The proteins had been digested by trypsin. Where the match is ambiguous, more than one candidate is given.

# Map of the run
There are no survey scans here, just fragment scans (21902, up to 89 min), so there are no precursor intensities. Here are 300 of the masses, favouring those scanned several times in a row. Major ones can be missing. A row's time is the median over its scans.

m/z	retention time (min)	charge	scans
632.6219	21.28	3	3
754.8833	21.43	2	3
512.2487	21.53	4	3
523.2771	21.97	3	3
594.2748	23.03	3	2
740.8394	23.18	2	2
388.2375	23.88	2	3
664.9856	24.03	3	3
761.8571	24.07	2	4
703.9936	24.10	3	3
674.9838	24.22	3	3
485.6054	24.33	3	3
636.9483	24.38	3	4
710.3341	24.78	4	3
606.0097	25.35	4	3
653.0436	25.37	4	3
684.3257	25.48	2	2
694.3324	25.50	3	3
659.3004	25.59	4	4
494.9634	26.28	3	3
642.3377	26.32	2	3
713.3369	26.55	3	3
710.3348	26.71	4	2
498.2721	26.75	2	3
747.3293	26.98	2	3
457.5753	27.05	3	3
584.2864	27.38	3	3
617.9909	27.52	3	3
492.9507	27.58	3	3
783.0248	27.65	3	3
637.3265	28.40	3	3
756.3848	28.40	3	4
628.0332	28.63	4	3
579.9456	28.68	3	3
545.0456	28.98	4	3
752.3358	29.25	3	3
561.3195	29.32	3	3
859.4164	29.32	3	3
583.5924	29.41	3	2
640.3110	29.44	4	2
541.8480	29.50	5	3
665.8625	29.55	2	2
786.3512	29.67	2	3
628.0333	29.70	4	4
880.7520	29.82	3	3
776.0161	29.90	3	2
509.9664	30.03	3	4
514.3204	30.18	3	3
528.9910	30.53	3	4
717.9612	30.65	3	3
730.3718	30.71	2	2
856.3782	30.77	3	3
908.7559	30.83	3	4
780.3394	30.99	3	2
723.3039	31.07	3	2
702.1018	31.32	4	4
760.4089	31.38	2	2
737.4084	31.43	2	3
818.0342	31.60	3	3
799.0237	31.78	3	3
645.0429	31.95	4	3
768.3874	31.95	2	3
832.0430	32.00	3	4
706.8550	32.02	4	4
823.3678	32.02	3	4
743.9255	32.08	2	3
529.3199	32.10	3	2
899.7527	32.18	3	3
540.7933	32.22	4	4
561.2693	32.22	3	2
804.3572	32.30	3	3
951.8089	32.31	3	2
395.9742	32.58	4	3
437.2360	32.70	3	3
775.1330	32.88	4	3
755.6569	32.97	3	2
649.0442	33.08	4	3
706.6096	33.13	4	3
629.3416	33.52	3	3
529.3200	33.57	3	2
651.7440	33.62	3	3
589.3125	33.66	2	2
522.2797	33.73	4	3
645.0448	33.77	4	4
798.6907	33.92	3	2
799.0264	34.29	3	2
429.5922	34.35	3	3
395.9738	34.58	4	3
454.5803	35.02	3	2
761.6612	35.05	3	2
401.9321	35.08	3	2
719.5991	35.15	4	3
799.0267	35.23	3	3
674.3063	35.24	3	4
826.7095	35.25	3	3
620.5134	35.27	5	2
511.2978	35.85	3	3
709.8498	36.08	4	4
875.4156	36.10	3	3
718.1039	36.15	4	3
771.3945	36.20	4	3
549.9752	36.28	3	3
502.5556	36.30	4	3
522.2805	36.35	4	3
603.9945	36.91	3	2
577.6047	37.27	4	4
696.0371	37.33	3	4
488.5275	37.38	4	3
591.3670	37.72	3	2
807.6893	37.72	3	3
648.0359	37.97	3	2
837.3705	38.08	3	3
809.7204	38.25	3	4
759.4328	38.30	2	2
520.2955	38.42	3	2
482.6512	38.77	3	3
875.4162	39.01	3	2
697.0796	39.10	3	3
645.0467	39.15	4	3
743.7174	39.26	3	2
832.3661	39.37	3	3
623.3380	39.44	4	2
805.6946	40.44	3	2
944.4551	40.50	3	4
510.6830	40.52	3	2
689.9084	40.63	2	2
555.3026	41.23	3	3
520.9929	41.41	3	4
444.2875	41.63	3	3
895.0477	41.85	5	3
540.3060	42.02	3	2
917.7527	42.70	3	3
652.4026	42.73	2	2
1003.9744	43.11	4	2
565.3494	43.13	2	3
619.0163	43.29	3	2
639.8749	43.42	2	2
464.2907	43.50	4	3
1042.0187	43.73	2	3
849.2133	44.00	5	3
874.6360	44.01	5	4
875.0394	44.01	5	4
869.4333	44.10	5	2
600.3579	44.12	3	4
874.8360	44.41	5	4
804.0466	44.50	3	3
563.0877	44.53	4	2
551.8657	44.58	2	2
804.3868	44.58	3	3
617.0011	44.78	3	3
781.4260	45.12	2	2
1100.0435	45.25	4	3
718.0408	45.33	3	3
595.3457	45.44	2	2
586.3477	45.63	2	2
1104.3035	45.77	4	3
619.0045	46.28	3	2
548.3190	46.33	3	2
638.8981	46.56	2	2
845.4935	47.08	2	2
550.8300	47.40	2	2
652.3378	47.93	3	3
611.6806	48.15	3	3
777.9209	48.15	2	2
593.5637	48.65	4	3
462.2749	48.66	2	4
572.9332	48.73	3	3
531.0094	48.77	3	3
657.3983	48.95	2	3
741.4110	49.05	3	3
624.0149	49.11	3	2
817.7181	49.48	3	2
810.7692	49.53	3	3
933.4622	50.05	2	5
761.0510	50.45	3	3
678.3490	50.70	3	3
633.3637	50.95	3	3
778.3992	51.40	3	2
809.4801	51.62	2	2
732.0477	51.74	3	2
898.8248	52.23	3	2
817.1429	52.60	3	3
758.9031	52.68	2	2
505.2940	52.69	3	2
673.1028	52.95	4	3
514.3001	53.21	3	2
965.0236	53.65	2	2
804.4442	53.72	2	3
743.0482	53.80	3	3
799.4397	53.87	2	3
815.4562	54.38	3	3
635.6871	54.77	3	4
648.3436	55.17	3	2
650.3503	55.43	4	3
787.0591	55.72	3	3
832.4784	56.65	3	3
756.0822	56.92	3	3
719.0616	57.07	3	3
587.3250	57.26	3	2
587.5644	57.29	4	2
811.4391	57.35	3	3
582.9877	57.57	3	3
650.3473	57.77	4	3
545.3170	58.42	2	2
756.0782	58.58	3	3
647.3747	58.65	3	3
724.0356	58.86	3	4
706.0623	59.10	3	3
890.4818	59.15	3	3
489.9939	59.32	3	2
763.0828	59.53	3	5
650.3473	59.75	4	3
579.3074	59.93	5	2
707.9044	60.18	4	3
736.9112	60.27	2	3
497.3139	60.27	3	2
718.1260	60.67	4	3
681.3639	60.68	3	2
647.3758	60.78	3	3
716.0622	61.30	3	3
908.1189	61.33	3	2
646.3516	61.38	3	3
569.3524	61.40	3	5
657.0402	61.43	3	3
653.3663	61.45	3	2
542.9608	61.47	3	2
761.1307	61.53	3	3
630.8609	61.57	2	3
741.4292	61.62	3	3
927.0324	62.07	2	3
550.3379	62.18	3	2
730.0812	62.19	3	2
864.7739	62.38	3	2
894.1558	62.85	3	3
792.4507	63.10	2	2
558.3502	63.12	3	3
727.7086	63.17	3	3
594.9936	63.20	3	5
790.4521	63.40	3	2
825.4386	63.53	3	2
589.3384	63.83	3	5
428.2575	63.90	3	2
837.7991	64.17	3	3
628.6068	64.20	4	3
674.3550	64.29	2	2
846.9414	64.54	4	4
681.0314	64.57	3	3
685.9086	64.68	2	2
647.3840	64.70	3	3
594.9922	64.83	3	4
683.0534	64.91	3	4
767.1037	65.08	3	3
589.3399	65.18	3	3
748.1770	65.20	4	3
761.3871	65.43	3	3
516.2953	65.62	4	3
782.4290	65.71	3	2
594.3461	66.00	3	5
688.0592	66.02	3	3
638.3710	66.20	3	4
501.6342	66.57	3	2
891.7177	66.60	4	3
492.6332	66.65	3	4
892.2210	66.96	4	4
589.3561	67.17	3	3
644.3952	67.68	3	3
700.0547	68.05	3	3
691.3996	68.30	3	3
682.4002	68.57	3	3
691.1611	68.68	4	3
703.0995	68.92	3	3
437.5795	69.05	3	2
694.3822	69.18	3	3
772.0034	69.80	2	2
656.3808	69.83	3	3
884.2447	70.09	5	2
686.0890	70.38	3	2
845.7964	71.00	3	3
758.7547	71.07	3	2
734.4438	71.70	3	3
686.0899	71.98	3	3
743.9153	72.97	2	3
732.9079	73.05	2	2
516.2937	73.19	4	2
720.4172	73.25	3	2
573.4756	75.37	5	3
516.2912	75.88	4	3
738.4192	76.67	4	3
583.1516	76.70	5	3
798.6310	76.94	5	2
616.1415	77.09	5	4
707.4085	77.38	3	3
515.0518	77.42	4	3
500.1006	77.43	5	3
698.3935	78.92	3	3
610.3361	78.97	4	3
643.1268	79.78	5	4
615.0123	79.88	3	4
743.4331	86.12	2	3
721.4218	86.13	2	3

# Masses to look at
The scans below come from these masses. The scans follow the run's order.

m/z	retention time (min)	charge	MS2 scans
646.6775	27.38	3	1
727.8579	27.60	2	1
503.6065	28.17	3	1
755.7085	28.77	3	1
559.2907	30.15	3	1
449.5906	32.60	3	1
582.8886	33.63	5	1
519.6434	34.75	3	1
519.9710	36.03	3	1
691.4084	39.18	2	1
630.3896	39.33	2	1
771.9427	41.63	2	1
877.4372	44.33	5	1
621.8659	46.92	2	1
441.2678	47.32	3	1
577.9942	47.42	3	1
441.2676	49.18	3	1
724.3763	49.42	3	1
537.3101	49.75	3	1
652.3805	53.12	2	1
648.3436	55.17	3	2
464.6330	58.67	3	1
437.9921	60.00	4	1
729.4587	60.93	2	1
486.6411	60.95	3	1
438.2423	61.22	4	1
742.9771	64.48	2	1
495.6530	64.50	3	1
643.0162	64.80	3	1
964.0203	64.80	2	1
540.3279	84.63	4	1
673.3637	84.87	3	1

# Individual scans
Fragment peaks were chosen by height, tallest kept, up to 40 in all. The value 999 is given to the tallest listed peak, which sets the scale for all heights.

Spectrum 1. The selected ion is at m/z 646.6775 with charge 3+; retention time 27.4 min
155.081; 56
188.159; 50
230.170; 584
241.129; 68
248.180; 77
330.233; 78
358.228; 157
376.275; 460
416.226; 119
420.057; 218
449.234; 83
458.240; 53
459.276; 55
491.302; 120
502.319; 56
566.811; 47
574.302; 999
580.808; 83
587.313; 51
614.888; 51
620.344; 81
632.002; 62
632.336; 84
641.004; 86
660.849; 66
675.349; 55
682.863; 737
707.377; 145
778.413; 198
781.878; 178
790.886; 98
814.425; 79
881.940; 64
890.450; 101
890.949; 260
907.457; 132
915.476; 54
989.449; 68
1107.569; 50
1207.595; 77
What it could be:
- [+229.1629]-QTDTRTVEASEDK[+229.1629]	firm
Annotated peaks: b3 (574.302); y10++ (682.863); whole tag (230.170); y1 (376.275); y5 (778.413); b12++ (781.878); b1 (358.228); y4 (707.377); y6 (907.457); y2 (491.302); b5++ (416.226); p-NH3+++ (641.004); y9++ (632.336); b8++ (580.808); y3 (620.344); b5-NH3 (814.425); a1 (330.233); b2 (459.276); b4 (675.349); b6-NH3 (915.476); b6-NH3++ (458.240); y8 (1107.569)

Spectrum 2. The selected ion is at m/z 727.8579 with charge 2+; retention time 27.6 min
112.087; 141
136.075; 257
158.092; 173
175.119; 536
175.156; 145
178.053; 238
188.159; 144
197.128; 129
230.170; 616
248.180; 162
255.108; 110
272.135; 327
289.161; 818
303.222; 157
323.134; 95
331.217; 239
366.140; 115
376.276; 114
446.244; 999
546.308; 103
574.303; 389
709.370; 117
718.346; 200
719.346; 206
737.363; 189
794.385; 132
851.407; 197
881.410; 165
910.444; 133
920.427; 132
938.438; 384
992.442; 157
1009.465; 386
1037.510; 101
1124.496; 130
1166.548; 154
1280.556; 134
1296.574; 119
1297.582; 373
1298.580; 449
What it could be:
- [+229.1629]-TDQYGGSVENR	firm
Annotated peaks: b2 (446.244); y2 (289.161); whole tag (230.170); y1 (175.119); b3 (574.303); y9 (1009.465); b7 (938.438); y2-NH3 (272.135); Y immonium (136.075); b1 (331.217); p-NH3++ (719.346); y7 (718.346); b6 (851.407); b4 (737.363); y1-NH3 (158.092); y8 (881.410); a1 (303.222); y9-NH3 (992.442); b9 (1166.548); R-NH3 immonium (112.087); a7 (910.444); b5 (794.385); b7-H2O (920.427); y10 (1124.496); a4 (709.370); a3 (546.308); b8 (1037.510)

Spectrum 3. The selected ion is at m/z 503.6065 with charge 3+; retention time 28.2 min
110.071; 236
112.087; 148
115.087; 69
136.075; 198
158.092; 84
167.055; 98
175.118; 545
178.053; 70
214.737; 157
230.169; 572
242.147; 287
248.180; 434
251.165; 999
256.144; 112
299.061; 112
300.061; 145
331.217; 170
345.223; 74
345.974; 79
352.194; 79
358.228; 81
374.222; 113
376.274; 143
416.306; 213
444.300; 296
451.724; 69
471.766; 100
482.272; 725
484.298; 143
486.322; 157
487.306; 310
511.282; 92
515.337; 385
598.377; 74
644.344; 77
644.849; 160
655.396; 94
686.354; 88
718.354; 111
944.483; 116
What it could be:
- [+229.1629]-TIAM[+15.9949]GSSDGLRR	firm
Annotated peaks: y4++ (251.165); p-CH4SO+++ (482.272); whole tag (230.169); y1 (175.118); b3 (515.337); b2 (444.300); a2 (416.306); b1 (331.217); R-NH3 immonium (112.087); y4-NH3 (484.298); b8-CH4SO (944.483); b5-CH4SO (655.396); y6-NH3 (686.354); y1-NH3 (158.092); y6++ (352.194); b4-CH4SO (598.377)

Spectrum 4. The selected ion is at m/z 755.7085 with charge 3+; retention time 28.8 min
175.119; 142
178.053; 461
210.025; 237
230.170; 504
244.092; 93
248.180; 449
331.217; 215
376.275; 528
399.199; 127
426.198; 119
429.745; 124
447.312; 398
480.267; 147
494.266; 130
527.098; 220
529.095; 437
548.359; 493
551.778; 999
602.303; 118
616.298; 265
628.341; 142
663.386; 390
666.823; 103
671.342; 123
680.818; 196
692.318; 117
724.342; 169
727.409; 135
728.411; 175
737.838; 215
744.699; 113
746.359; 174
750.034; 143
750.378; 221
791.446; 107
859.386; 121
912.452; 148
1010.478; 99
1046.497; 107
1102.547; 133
What it could be:
- [+229.1629]-RQMVNEDEENQDTAK[+229.1629]	firm
Annotated peaks: b7++ (551.778); y1 (376.275); whole tag (230.170); y3 (548.359); y2 (447.312); y4 (663.386); b8++ (616.298); b10++ (737.838); b9++ (680.818); p-NH3+++ (750.034); b3-NH3 (628.341); b4-NH3 (727.409); b7 (1102.547); b6++ (494.266); b5++ (429.745); b12++ (859.386); y5 (791.446); int. NE (244.092)

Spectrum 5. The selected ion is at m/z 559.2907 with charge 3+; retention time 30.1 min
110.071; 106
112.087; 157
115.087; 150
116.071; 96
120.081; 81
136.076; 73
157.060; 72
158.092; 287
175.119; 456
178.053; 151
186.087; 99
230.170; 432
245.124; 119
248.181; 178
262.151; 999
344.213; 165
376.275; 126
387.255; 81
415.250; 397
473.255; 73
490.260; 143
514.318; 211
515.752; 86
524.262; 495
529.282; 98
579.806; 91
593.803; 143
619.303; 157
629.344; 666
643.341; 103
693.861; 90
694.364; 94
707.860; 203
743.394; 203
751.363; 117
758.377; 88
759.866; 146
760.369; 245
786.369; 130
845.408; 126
What it could be:
- [+229.1629]-NAVDNASREVESR	firm
Annotated peaks: y2 (262.151); b4 (629.344); y9++ (524.262); y1 (175.119); whole tag (230.170); b2 (415.250); y1-NH3 (158.092); b3 (514.318); b5 (743.394); b11++ (707.860); b1 (344.213); y5 (619.303); R-NH3 immonium (112.087); y4 (490.260); b9++ (593.803); y7-NH3 (845.408); y2-NH3 (245.124); b10++ (643.341); int. NA (186.087); b8++ (529.282); y6-NH3 (758.377); y9-NH3++ (515.752); a2 (387.255)

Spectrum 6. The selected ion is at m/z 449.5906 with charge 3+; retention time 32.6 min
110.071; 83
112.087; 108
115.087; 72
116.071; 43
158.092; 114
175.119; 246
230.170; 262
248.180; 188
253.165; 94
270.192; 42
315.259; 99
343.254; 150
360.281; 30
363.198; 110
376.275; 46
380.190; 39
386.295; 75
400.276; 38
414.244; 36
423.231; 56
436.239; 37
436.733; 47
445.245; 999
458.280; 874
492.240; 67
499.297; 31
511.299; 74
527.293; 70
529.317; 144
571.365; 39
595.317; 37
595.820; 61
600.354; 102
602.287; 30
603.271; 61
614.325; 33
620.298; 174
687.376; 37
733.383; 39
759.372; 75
What it could be:
- [+229.1629]-IDIRQESTR	firm
Annotated peaks: y7++ (445.245); b2 (458.280); whole tag (230.170); y1 (175.119); y5 (620.298); b1 (343.254); y1-NH3 (158.092); y3 (363.198); R-NH3 immonium (112.087); a1 (315.259); y6-NH3 (759.372); b7-H2O++ (527.293); y4 (492.240); y5-NH3 (603.271); y7-NH3++ (436.733); int. IR (270.192); b3 (571.365); y6-NH3++ (380.190); y7-H2O++ (436.239); y5-H2O (602.287)

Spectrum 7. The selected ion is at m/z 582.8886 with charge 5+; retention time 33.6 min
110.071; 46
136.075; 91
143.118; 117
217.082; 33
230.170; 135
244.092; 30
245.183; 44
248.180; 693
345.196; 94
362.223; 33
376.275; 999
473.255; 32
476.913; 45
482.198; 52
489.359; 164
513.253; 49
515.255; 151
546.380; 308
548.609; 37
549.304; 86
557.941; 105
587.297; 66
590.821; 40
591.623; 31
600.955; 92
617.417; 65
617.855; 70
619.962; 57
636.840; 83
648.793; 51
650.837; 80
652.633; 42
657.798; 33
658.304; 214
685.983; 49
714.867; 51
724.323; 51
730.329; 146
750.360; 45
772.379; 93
What it could be: no confident match

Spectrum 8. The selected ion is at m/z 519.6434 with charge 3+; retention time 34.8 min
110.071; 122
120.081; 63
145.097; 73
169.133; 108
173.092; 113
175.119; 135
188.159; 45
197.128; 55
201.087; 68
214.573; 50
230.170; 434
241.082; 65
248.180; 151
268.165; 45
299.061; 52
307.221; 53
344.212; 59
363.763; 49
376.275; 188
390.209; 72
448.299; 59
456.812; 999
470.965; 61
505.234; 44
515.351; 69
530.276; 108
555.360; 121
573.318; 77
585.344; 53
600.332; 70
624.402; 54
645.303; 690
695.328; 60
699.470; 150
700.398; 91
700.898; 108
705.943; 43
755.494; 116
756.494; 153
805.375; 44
What it could be:
- [+229.1629]-NGEDPVAIRK[+229.1629]	good
Annotated peaks: y6++ (456.812); b4 (645.303); whole tag (230.170); y1 (376.275); y4-NH3 (699.470); int. PV-CO (169.133); b3 (530.276); y2-NH3 (515.351); b1 (344.212); y6-NH3++ (448.299); int. PV (197.128); int. PVA (268.165)

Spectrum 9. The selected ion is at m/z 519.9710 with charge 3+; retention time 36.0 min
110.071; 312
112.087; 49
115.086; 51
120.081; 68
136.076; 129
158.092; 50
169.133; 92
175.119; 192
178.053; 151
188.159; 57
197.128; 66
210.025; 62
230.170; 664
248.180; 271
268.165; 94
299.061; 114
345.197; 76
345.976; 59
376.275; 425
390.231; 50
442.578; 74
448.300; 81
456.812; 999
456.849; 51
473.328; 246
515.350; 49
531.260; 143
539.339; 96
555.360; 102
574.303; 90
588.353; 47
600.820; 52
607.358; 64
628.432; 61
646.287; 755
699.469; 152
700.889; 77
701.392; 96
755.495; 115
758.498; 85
Against scan 8, the neutral mass is about 0.98 Da heavier. Shared peaks include scan 8's y1 and y6++. Moved by the same mass: that scan's b1 to 345.197, b3 to 531.260, b4 to 646.287.
What it could be:
- [+229.1629]-N[+0.9840]GEDPVAIRK[+229.1629]	tentative
Annotated peaks: y6++ (456.812); b4 (646.287); whole tag (230.170); y1 (376.275); y4-NH3 (699.469); b3 (531.260); int. PVA (268.165); int. PV-CO (169.133); y6-NH3++ (448.300); b1 (345.197); int. PV (197.128); y9++ (607.358); y3-NH3 (628.432); y2-NH3 (515.350); R-NH3 immonium (112.087)

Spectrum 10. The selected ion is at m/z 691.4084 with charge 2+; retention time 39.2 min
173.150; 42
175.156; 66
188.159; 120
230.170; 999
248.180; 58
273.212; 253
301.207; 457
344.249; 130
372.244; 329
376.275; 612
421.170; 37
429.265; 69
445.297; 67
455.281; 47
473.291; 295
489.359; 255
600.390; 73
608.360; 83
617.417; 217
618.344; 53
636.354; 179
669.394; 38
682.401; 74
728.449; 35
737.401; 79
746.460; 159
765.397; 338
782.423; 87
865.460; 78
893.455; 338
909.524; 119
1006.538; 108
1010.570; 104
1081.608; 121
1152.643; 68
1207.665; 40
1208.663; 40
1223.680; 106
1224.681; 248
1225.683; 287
What it could be:
- [+229.1629]-AATYEQIK[+229.1629]	firm
Annotated peaks: whole tag (230.170); y1 (376.275); b1 (301.207); b5 (765.397); b6 (893.455); b2 (372.244); b3 (473.291); y2 (489.359); a1 (273.212); y3 (617.417); b4 (636.354); y4 (746.460); a2 (344.249); y7 (1081.608); y5 (909.524); b7 (1006.538); y6 (1010.570); a4 (608.360); a5 (737.401); a6 (865.460); p-H2O++ (682.401); y3-NH3 (600.390); a3 (445.297); b4-H2O (618.344); b3-H2O (455.281); int. YEQ (421.170); y4-H2O (728.449)

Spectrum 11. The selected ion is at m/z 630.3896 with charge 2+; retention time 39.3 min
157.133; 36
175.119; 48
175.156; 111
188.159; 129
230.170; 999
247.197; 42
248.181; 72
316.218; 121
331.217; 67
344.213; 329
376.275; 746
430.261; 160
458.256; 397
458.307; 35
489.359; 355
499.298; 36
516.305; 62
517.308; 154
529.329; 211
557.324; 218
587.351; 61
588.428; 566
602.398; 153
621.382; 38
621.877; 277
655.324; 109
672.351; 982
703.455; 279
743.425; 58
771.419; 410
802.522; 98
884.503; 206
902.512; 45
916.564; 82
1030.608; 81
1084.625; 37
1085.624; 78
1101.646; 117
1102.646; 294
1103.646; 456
What it could be:
- [+229.1629]-NNVDVIK[+229.1629]	firm
Annotated peaks: whole tag (230.170); b4 (672.351); y1 (376.275); y3 (588.428); b5 (771.419); b2 (458.256); y2 (489.359); b1 (344.213); y4 (703.455); p-NH3++ (621.877); b3 (557.324); a3 (529.329); b6 (884.503); a2 (430.261); a1 (316.218); b4-NH3 (655.324); y5 (802.522); y6 (916.564); a5 (743.425); p-H2O++ (621.382)

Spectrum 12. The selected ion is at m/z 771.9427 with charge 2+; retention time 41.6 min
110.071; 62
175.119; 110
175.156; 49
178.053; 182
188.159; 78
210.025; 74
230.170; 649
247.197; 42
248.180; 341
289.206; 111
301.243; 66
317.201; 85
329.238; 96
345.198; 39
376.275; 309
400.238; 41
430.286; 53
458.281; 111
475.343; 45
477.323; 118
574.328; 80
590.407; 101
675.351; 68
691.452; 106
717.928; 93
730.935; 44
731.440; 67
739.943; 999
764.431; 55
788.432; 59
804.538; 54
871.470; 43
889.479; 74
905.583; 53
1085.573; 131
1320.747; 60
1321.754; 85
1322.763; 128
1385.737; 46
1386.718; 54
What it could be:
- [+229.1629]-SM[+15.9949]SSTLTLTK[+229.1629]	firm
Annotated peaks: p-CH4SO++ (739.943); whole tag (230.170); y1 (376.275); y2 (477.323); a1 (289.206); y4 (691.452); y3 (590.407); b1 (317.201); b7-CH4SO (889.479); b5-CH4SO (675.351); b6-CH4SO (788.432); y5 (804.538); y6 (905.583); b2-CH4SO (400.238)

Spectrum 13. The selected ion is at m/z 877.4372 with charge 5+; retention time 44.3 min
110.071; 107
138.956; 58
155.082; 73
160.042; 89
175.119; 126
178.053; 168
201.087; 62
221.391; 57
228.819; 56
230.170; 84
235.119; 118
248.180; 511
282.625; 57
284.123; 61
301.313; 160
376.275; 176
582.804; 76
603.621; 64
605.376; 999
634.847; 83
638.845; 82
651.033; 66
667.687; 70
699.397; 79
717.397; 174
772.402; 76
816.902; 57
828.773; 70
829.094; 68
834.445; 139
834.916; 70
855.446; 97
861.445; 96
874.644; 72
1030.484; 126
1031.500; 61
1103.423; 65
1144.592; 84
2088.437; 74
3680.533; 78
What it could be: no confident match

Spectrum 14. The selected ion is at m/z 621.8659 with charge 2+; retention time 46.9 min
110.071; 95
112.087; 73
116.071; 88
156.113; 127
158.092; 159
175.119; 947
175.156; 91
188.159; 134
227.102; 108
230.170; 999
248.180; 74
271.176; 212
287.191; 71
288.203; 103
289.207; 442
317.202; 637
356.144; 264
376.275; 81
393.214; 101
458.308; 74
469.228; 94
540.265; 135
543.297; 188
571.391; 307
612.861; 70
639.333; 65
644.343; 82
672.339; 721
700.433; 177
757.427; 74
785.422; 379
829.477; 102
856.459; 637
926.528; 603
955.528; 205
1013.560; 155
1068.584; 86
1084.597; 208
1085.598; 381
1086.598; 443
What it could be:
- [+229.1629]-SPEEIAVLR	firm
Annotated peaks: whole tag (230.170); y1 (175.119); b4 (672.339); b1 (317.202); b6 (856.459); y8 (926.528); a1 (289.207); b5 (785.422); y5 (571.391); int. PEE (356.144); y2-NH3 (271.176); b7 (955.528); b3 (543.297); y6 (700.433); y1-NH3 (158.092); int. PEEIA (540.265); int. PE (227.102); y2 (288.203); y7 (829.477); int. PEEI (469.228); a4 (644.343); y4 (458.308); a5 (757.427); R-NH3 immonium (112.087); p-H2O++ (612.861); int. PEEIAV (639.333)

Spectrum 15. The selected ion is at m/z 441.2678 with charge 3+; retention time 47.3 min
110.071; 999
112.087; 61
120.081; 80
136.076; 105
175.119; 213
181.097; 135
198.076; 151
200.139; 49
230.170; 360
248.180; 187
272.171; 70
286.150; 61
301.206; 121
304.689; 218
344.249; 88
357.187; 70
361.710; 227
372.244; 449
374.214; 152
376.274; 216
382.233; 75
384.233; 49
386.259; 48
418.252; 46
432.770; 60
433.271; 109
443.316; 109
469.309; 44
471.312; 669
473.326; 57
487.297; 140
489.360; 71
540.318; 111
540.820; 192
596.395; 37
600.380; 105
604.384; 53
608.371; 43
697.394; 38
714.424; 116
What it could be:
- [+229.1629]-AAVHNLLAQR	firm
Annotated peaks: H immonium (110.071); b3 (471.312); b2 (372.244); whole tag (230.170); b5++ (361.710); b4++ (304.689); y1 (175.119); y3 (374.214); y4 (487.297); b1 (301.206); y6 (714.424); a3 (443.316); y5 (600.380); a2 (344.249); y3-NH3 (357.187); R-NH3 immonium (112.087); y2-NH3 (286.150); b6++ (418.252); b4 (608.371); y6-NH3 (697.394)

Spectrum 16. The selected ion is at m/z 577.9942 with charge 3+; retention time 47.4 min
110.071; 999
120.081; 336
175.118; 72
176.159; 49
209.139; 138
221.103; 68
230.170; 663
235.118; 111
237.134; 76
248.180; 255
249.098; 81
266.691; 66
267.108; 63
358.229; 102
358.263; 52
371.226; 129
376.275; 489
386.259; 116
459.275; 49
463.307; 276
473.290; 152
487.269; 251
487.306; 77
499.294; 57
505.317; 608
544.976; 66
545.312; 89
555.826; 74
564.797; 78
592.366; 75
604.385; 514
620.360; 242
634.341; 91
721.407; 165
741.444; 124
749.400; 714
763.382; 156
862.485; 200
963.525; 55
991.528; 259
What it could be:
- [+229.1629]-GVSFEIEHVEK[+229.1629]	firm
Annotated peaks: H immonium (110.071); b5 (749.400); whole tag (230.170); y2 (505.317); y3 (604.385); y1 (376.275); F immonium (120.081); b7 (991.528); b4 (620.360); b6 (862.485); a5 (721.407); b3 (473.290); int. HV-CO (209.139); y4++ (371.226); y4 (741.444); b2 (386.259); int. EH-H2O (249.098); b8++ (564.797); y2-H2O (487.306); int. HV (237.134); a4 (592.366); int. EH (267.108); a2 (358.263)

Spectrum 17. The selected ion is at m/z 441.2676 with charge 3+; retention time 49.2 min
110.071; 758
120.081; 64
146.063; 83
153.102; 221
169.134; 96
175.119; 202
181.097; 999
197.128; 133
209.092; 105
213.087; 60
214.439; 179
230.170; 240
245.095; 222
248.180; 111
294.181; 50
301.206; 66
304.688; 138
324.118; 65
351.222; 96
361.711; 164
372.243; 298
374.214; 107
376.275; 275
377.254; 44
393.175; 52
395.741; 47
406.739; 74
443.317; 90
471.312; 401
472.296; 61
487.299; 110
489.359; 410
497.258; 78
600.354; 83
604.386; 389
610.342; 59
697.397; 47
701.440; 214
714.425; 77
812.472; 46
Same precursor as scan 15, but 2 min later. Shared peaks include that scan's b2, b3, b4++, b5++, y1, y3, y4 and y6.
What it could be:
- [+229.1629]-AAVHNLLAQR	firm
Annotated peaks: H immonium (110.071); b3 (471.312); b2 (372.243); whole tag (230.170); y1 (175.119); b5++ (361.711); b4++ (304.688); y4 (487.299); y3 (374.214); a3 (443.317); y6 (714.425); b1 (301.206); y6-NH3 (697.397)

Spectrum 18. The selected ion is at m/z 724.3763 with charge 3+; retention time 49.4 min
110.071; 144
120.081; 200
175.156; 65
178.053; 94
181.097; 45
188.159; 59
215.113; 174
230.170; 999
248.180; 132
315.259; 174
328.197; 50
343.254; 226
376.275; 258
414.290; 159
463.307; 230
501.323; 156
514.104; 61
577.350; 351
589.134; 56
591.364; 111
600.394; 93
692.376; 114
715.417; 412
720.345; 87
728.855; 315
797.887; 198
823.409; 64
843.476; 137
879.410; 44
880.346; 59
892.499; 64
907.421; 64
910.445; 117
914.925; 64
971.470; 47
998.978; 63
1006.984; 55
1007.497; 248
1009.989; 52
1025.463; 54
What it could be:
- [+229.1629]-LASVDQFRDSMDNSK[+229.1629]	firm
Annotated peaks: whole tag (230.170); b5 (715.417); y3 (577.350); y10++ (728.855); y1 (376.275); y2 (463.307); b1 (343.254); F immonium (120.081); b12++ (797.887); a1 (315.259); b2 (414.290); b3 (501.323); b6 (843.476); y6 (910.445); y4 (692.376); b4 (600.394); y10-NH3++ (720.345); y5 (823.409); y13++ (879.410)

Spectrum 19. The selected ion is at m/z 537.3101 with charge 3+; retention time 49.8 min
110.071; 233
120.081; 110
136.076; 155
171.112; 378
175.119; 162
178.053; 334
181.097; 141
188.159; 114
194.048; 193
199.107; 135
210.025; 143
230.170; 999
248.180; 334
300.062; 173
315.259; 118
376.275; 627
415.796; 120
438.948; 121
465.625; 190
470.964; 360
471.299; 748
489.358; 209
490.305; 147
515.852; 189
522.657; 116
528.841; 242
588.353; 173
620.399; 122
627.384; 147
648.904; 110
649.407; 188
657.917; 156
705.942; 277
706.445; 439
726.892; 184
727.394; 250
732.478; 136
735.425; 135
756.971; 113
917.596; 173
What it could be:
- [+229.1629]-ATVSMRDMLK[+229.1629]	good
Annotated peaks: whole tag (230.170); y1 (376.275); y2 (489.358); b4 (588.353); y4 (735.425); y3 (620.399)

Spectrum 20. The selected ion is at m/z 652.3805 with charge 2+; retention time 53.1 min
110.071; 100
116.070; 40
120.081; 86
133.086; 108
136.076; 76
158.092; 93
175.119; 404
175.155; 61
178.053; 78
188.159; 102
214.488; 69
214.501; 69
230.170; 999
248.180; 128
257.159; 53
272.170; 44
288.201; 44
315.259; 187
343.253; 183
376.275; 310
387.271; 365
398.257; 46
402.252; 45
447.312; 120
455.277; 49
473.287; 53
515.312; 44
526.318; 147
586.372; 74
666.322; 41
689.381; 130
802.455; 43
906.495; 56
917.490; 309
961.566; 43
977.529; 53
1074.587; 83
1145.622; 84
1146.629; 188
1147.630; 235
What it could be:
- [+229.1629]-PAGAYLDIVR	firm
Annotated peaks: whole tag (230.170); y1 (175.119); y3 (387.271); b7 (917.490); b4 (526.318); b5 (689.381); y1-NH3 (158.092); Y immonium (136.076); y8 (906.495); y9 (977.529); y2-NH3 (257.159); b3 (455.277); b2 (398.257); b6 (802.455)

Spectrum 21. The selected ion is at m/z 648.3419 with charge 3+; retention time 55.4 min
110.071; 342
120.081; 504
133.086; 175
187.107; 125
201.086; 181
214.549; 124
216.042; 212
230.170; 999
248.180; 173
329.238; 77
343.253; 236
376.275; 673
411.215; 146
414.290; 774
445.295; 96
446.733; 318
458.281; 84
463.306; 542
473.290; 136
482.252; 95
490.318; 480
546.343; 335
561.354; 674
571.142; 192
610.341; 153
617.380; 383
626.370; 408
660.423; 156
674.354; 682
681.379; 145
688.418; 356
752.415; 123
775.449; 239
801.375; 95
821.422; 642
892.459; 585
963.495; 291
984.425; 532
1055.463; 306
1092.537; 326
What it could be:
- [+229.1629]-VETDFAAEVAAM[+15.9949]SK[+229.1629]	firm
Annotated peaks: whole tag (230.170); b4 (674.354); y1 (376.275); b5 (821.422); b6 (892.459); y2 (463.306); F immonium (120.081); y4-CH4SO (617.380); y5-CH4SO (688.418); y3-CH4SO (546.343); b8 (1092.537); b7 (963.495); y3 (610.341); y4 (681.379); y5 (752.415); y2-H2O (445.295); y7-NH3++ (482.252); b2 (458.281); b1 (329.238)

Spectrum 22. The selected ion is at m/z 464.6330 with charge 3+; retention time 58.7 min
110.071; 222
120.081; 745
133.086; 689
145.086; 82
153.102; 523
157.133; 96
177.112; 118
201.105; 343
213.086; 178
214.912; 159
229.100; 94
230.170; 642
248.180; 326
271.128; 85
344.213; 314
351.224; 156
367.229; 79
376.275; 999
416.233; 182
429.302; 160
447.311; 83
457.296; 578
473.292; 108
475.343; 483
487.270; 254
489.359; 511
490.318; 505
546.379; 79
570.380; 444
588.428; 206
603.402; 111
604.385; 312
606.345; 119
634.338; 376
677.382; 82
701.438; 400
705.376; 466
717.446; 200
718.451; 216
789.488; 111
What it could be: unidentified

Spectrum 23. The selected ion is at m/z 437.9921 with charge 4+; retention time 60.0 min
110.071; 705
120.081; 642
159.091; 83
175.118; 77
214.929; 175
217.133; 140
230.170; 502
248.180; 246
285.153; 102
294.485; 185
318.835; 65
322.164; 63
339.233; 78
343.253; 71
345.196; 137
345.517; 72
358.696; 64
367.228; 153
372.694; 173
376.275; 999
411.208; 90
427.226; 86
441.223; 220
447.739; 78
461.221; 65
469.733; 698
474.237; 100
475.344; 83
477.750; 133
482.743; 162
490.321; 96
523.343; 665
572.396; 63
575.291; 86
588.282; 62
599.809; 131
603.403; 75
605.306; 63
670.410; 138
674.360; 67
What it could be:
- [+229.1629]-DEGGRHTPFFK[+229.1629]	firm
Annotated peaks: y1 (376.275); H immonium (110.071); y2 (523.343); F immonium (120.081); whole tag (230.170); b6++ (441.223); b6+++ (294.485); b5++ (372.694); b7-H2O++ (482.743); y3 (670.410); b1 (345.196); b2 (474.237); b4 (588.282)

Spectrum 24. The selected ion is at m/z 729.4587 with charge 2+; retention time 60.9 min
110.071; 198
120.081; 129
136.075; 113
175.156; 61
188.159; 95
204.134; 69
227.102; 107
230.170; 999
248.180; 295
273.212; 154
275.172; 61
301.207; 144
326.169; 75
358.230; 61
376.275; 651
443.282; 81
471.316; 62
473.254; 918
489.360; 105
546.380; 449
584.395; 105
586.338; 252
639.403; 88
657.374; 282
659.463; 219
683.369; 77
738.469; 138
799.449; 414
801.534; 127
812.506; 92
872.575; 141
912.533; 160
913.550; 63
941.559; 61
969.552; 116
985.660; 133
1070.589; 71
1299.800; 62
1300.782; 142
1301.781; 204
What it could be:
- [+229.1629]-AGDIAAAIGLK[+229.1629]	firm
Annotated peaks: whole tag (230.170); b3 (473.254); y1 (376.275); y3 (546.380); b7 (799.449); b5 (657.374); b4 (586.338); y4 (659.463); b8 (912.533); a1 (273.212); b1 (301.207); y7 (872.575); y8 (985.660); y6 (801.534); b9 (969.552); y2 (489.360); a9 (941.559); b2 (358.230)

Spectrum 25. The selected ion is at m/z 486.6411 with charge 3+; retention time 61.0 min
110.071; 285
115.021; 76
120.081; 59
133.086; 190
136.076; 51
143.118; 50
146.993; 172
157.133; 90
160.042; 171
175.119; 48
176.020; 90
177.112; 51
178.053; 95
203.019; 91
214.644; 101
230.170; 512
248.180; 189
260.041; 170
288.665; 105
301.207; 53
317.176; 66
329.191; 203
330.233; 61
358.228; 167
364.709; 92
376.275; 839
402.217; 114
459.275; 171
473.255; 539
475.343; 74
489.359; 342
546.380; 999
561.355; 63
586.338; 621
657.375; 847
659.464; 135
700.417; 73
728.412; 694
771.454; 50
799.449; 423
Same neutral mass as scan 24, in a different charge state and at about the same time. Recurring here: that scan's b3, b4, b5, b7, y1, y2, y3 and y4.
What it could be:
- [+229.1629]-AGDIAAAIGLK[+229.1629]	firm
Annotated peaks: y3 (546.380); b5 (657.375); y1 (376.275); b6 (728.412); b4 (586.338); b3 (473.255); whole tag (230.170); b7 (799.449); y2 (489.359); b2 (358.228); y4 (659.464); a6 (700.417); y4++ (330.233); b1 (301.207); a7 (771.454)

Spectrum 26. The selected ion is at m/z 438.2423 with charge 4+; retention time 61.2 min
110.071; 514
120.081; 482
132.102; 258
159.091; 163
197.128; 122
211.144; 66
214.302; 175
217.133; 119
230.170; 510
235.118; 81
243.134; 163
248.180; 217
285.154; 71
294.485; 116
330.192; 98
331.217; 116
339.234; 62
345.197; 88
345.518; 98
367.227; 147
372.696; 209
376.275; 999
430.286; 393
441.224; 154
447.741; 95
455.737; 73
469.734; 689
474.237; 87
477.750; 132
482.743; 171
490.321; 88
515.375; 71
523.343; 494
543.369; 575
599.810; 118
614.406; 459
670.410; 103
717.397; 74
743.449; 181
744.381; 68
What it could be:
- [+229.1629]-DEGGRHTPFFK[+229.1629] at M+1	firm
Annotated peaks: y1 (376.275); H immonium (110.071); whole tag (230.170); y2 (523.343); F immonium (120.081); b5++ (372.696); b7-H2O++ (482.743); b6++ (441.224); b6+++ (294.485); y3 (670.410); b1 (345.197); b2 (474.237); b5 (744.381)

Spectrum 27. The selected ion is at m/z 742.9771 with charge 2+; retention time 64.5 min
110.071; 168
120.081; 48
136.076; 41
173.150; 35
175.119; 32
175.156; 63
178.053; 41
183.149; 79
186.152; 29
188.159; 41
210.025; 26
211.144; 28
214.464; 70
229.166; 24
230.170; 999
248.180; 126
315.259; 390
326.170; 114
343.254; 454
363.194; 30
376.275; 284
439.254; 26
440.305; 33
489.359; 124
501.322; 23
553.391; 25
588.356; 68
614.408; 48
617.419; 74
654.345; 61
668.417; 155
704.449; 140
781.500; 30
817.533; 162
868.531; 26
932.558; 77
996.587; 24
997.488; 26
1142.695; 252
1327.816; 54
What it could be:
- [+229.1629]-LPIDLSQLK[+229.1629]	firm
Annotated peaks: whole tag (230.170); b1 (343.254); a1 (315.259); y1 (376.275); y8 (1142.695); y5 (817.533); b4 (668.417); y4 (704.449); y2 (489.359); int. PID (326.170); int. PI-CO (183.149); y6 (932.558); y3 (617.419); int. PIDLSQ (654.345); b2 (440.305); b5 (781.500); int. PI (211.144); int. PIDL (439.254); b6 (868.531); b3 (553.391); b7 (996.587)

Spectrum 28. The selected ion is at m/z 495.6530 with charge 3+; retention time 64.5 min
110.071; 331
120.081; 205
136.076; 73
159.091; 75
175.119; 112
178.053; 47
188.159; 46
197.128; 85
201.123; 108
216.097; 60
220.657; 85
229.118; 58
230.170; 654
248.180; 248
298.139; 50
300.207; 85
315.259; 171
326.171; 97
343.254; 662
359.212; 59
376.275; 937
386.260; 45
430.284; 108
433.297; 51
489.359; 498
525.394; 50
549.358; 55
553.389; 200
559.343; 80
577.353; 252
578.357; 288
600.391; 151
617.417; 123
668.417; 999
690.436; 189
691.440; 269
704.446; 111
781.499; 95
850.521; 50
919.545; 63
The same neutral mass as scan 27, in a different charge state and at about the same time. Recurring here: scan 27's b1, b3, b4, b5, y1, y2, y3 and y4.
What it could be:
- [+229.1629]-LPIDLSQLK[+229.1629]	firm
Annotated peaks: b4 (668.417); y1 (376.275); b1 (343.254); whole tag (230.170); y2 (489.359); b3 (553.389); a1 (315.259); y3-NH3 (600.391); y3 (617.417); y4 (704.446); int. LS (201.123); int. PID (326.171); b5 (781.499); int. SQ (216.097); int. ID (229.118); a3 (525.394); b6-H2O (850.521)

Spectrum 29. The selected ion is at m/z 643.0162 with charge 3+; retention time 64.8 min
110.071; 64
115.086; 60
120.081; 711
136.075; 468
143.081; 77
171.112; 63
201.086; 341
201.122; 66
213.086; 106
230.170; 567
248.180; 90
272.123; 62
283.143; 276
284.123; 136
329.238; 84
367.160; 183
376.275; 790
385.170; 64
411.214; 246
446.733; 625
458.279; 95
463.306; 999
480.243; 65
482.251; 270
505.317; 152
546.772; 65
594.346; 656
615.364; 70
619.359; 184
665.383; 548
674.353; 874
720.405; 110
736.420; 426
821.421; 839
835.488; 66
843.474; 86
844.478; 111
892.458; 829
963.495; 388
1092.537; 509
Relative to scan 21, this peptide measures about 15.98 Da lighter. Recurring here: scan 21's b2, b4, b5, b6, b7, b8, y1 and y2. Moved by the same mass: that scan's y5 to 736.420.
What it could be:
- [+229.1629]-VETDFAAEVAAMSK[+229.1629]	firm
Annotated peaks: y2 (463.306); b4 (674.353); b5 (821.421); b6 (892.458); y1 (376.275); F immonium (120.081); y3 (594.346); whole tag (230.170); y4 (665.383); b8 (1092.537); y5 (736.420); b7 (963.495); int. AE (201.086); b2 (458.279); b1 (329.238); int. AA (143.081); y6 (835.488); int. VA (171.112); int. AAE (272.123); int. AA-CO (115.086)

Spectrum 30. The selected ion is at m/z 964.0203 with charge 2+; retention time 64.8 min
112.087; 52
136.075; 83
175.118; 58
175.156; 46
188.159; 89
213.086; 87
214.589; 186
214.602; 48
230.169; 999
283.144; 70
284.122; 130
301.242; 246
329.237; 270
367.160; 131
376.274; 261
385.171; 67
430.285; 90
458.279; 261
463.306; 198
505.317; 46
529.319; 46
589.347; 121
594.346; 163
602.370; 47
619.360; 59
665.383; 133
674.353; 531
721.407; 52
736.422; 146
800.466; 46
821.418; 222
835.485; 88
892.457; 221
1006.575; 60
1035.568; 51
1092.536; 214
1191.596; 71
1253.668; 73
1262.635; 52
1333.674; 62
Same neutral mass as scan 29, at another charge and at about the same time. The peaks in common include scan 29's b6, b8, y1, y2, y3, y4, y5 and y6.
What it could be:
- [+229.1629]-VETDFAAEVAAMSK[+229.1629]	firm
Annotated peaks: whole tag (230.169); b4 (674.353); b1 (329.237); y1 (376.274); b2 (458.279); a1 (301.242); b5 (821.418); b6 (892.457); b8 (1092.536); y2 (463.306); y3 (594.346); y5 (736.422); y4 (665.383); a2 (430.285); y6 (835.485); y10 (1253.668); b9 (1191.596); b11 (1333.674); b10 (1262.635); y8 (1035.568)

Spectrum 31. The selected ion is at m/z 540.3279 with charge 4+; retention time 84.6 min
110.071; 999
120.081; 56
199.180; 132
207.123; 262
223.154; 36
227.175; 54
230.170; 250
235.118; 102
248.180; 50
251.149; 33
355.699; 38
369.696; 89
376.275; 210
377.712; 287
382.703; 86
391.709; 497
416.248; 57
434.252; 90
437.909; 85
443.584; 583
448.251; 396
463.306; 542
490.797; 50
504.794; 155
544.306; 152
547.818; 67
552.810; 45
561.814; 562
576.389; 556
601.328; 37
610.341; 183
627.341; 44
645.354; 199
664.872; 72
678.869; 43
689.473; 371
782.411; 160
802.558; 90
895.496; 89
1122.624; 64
What it could be:
- [+229.1629]-WQTHLINPHIILSK[+229.1629]	firm
Annotated peaks: H immonium (110.071); b7++ (561.814); y3 (576.389); y2 (463.306); b4++ (391.709); b5++ (448.251); y4 (689.473); int. PH-CO (207.123); whole tag (230.170); y1 (376.275); b3 (645.354); b8++ (610.341); b4 (782.411); b6++ (504.794); b2 (544.306); int. LI-CO (199.180); int. PH (235.118); y5 (802.558); b5 (895.496); b4-H2O++ (382.703); b7 (1122.624); b1 (416.248); int. LI (227.175); b7-H2O++ (552.810); b3-H2O (627.341); b9++ (678.869); y2-H2O++ (223.154); int. HL (251.149)

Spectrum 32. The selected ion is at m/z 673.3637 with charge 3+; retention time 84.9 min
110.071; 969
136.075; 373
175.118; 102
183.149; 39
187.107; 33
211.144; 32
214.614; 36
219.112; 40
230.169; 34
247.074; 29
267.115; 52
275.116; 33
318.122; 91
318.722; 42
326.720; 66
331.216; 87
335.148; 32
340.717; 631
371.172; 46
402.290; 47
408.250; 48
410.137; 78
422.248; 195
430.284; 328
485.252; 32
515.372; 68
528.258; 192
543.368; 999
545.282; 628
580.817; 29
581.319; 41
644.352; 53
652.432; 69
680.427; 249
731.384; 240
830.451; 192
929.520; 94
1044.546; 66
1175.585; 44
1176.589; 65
What it could be:
- [+229.1629]-TVLHYMDVVSVPLC[+57.0215]R	firm
Annotated peaks: b3 (543.368); H immonium (110.071); b4++ (340.717); y4 (545.282); Y immonium (136.075); b2 (430.284); b4 (680.427); y6 (731.384); b5++ (422.248); y4-NH3 (528.258); y7 (830.451); y1 (175.118); y8 (929.520); y2-NH3 (318.122); b1 (331.216); int. YMD (410.137); a4 (652.432); a3 (515.372); y9 (1044.546); y5 (644.352); a2 (402.290); int. PLC[+57.0215] (371.172); y10 (1175.585); int. PL-CO (183.149); whole tag (230.169); int. VS (187.107); y2 (335.148); int. PL (211.144); int. MD (247.074)

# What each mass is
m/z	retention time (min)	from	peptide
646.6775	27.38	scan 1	[+229.1629]-QTDTRTVEASEDK[+229.1629]
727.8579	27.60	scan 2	[+229.1629]-TDQYGGSVENR
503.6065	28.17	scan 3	[+229.1629]-TIAM[+15.9949]GSSDGLRR
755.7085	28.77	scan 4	[+229.1629]-RQMVNEDEENQDTAK[+229.1629]
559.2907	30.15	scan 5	[+229.1629]-NAVDNASREVESR
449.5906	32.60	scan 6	[+229.1629]-IDIRQESTR
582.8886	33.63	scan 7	unknown
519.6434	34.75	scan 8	[+229.1629]-NGEDPVAIRK[+229.1629]
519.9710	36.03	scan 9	[+229.1629]-N[+0.9840]GEDPVAIRK[+229.1629] (uncertain)
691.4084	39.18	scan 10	[+229.1629]-AATYEQIK[+229.1629]
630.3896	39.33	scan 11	[+229.1629]-NNVDVIK[+229.1629]
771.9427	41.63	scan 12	[+229.1629]-SM[+15.9949]SSTLTLTK[+229.1629]
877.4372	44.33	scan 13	unknown
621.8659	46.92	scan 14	[+229.1629]-SPEEIAVLR
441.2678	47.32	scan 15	[+229.1629]-AAVHNLLAQR
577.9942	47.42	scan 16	[+229.1629]-GVSFEIEHVEK[+229.1629]
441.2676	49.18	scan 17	[+229.1629]-AAVHNLLAQR
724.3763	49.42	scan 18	[+229.1629]-LASVDQFRDSMDNSK[+229.1629]
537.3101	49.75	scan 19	[+229.1629]-ATVSMRDMLK[+229.1629]
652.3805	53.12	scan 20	[+229.1629]-PAGAYLDIVR
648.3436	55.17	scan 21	[+229.1629]-VETDFAAEVAAM[+15.9949]SK[+229.1629]
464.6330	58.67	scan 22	unknown
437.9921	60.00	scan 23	[+229.1629]-DEGGRHTPFFK[+229.1629]
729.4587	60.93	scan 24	[+229.1629]-AGDIAAAIGLK[+229.1629]
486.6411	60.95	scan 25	[+229.1629]-AGDIAAAIGLK[+229.1629]
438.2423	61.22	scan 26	[+229.1629]-DEGGRHTPFFK[+229.1629] at M+1
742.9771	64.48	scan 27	[+229.1629]-LPIDLSQLK[+229.1629]
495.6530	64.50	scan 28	[+229.1629]-LPIDLSQLK[+229.1629]
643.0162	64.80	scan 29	[+229.1629]-VETDFAAEVAAMSK[+229.1629]
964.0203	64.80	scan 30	[+229.1629]-VETDFAAEVAAMSK[+229.1629]
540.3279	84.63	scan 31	[+229.1629]-WQTHLINPHIILSK[+229.1629]
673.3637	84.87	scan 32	[+229.1629]-TVLHYMDVVSVPLC[+57.0215]R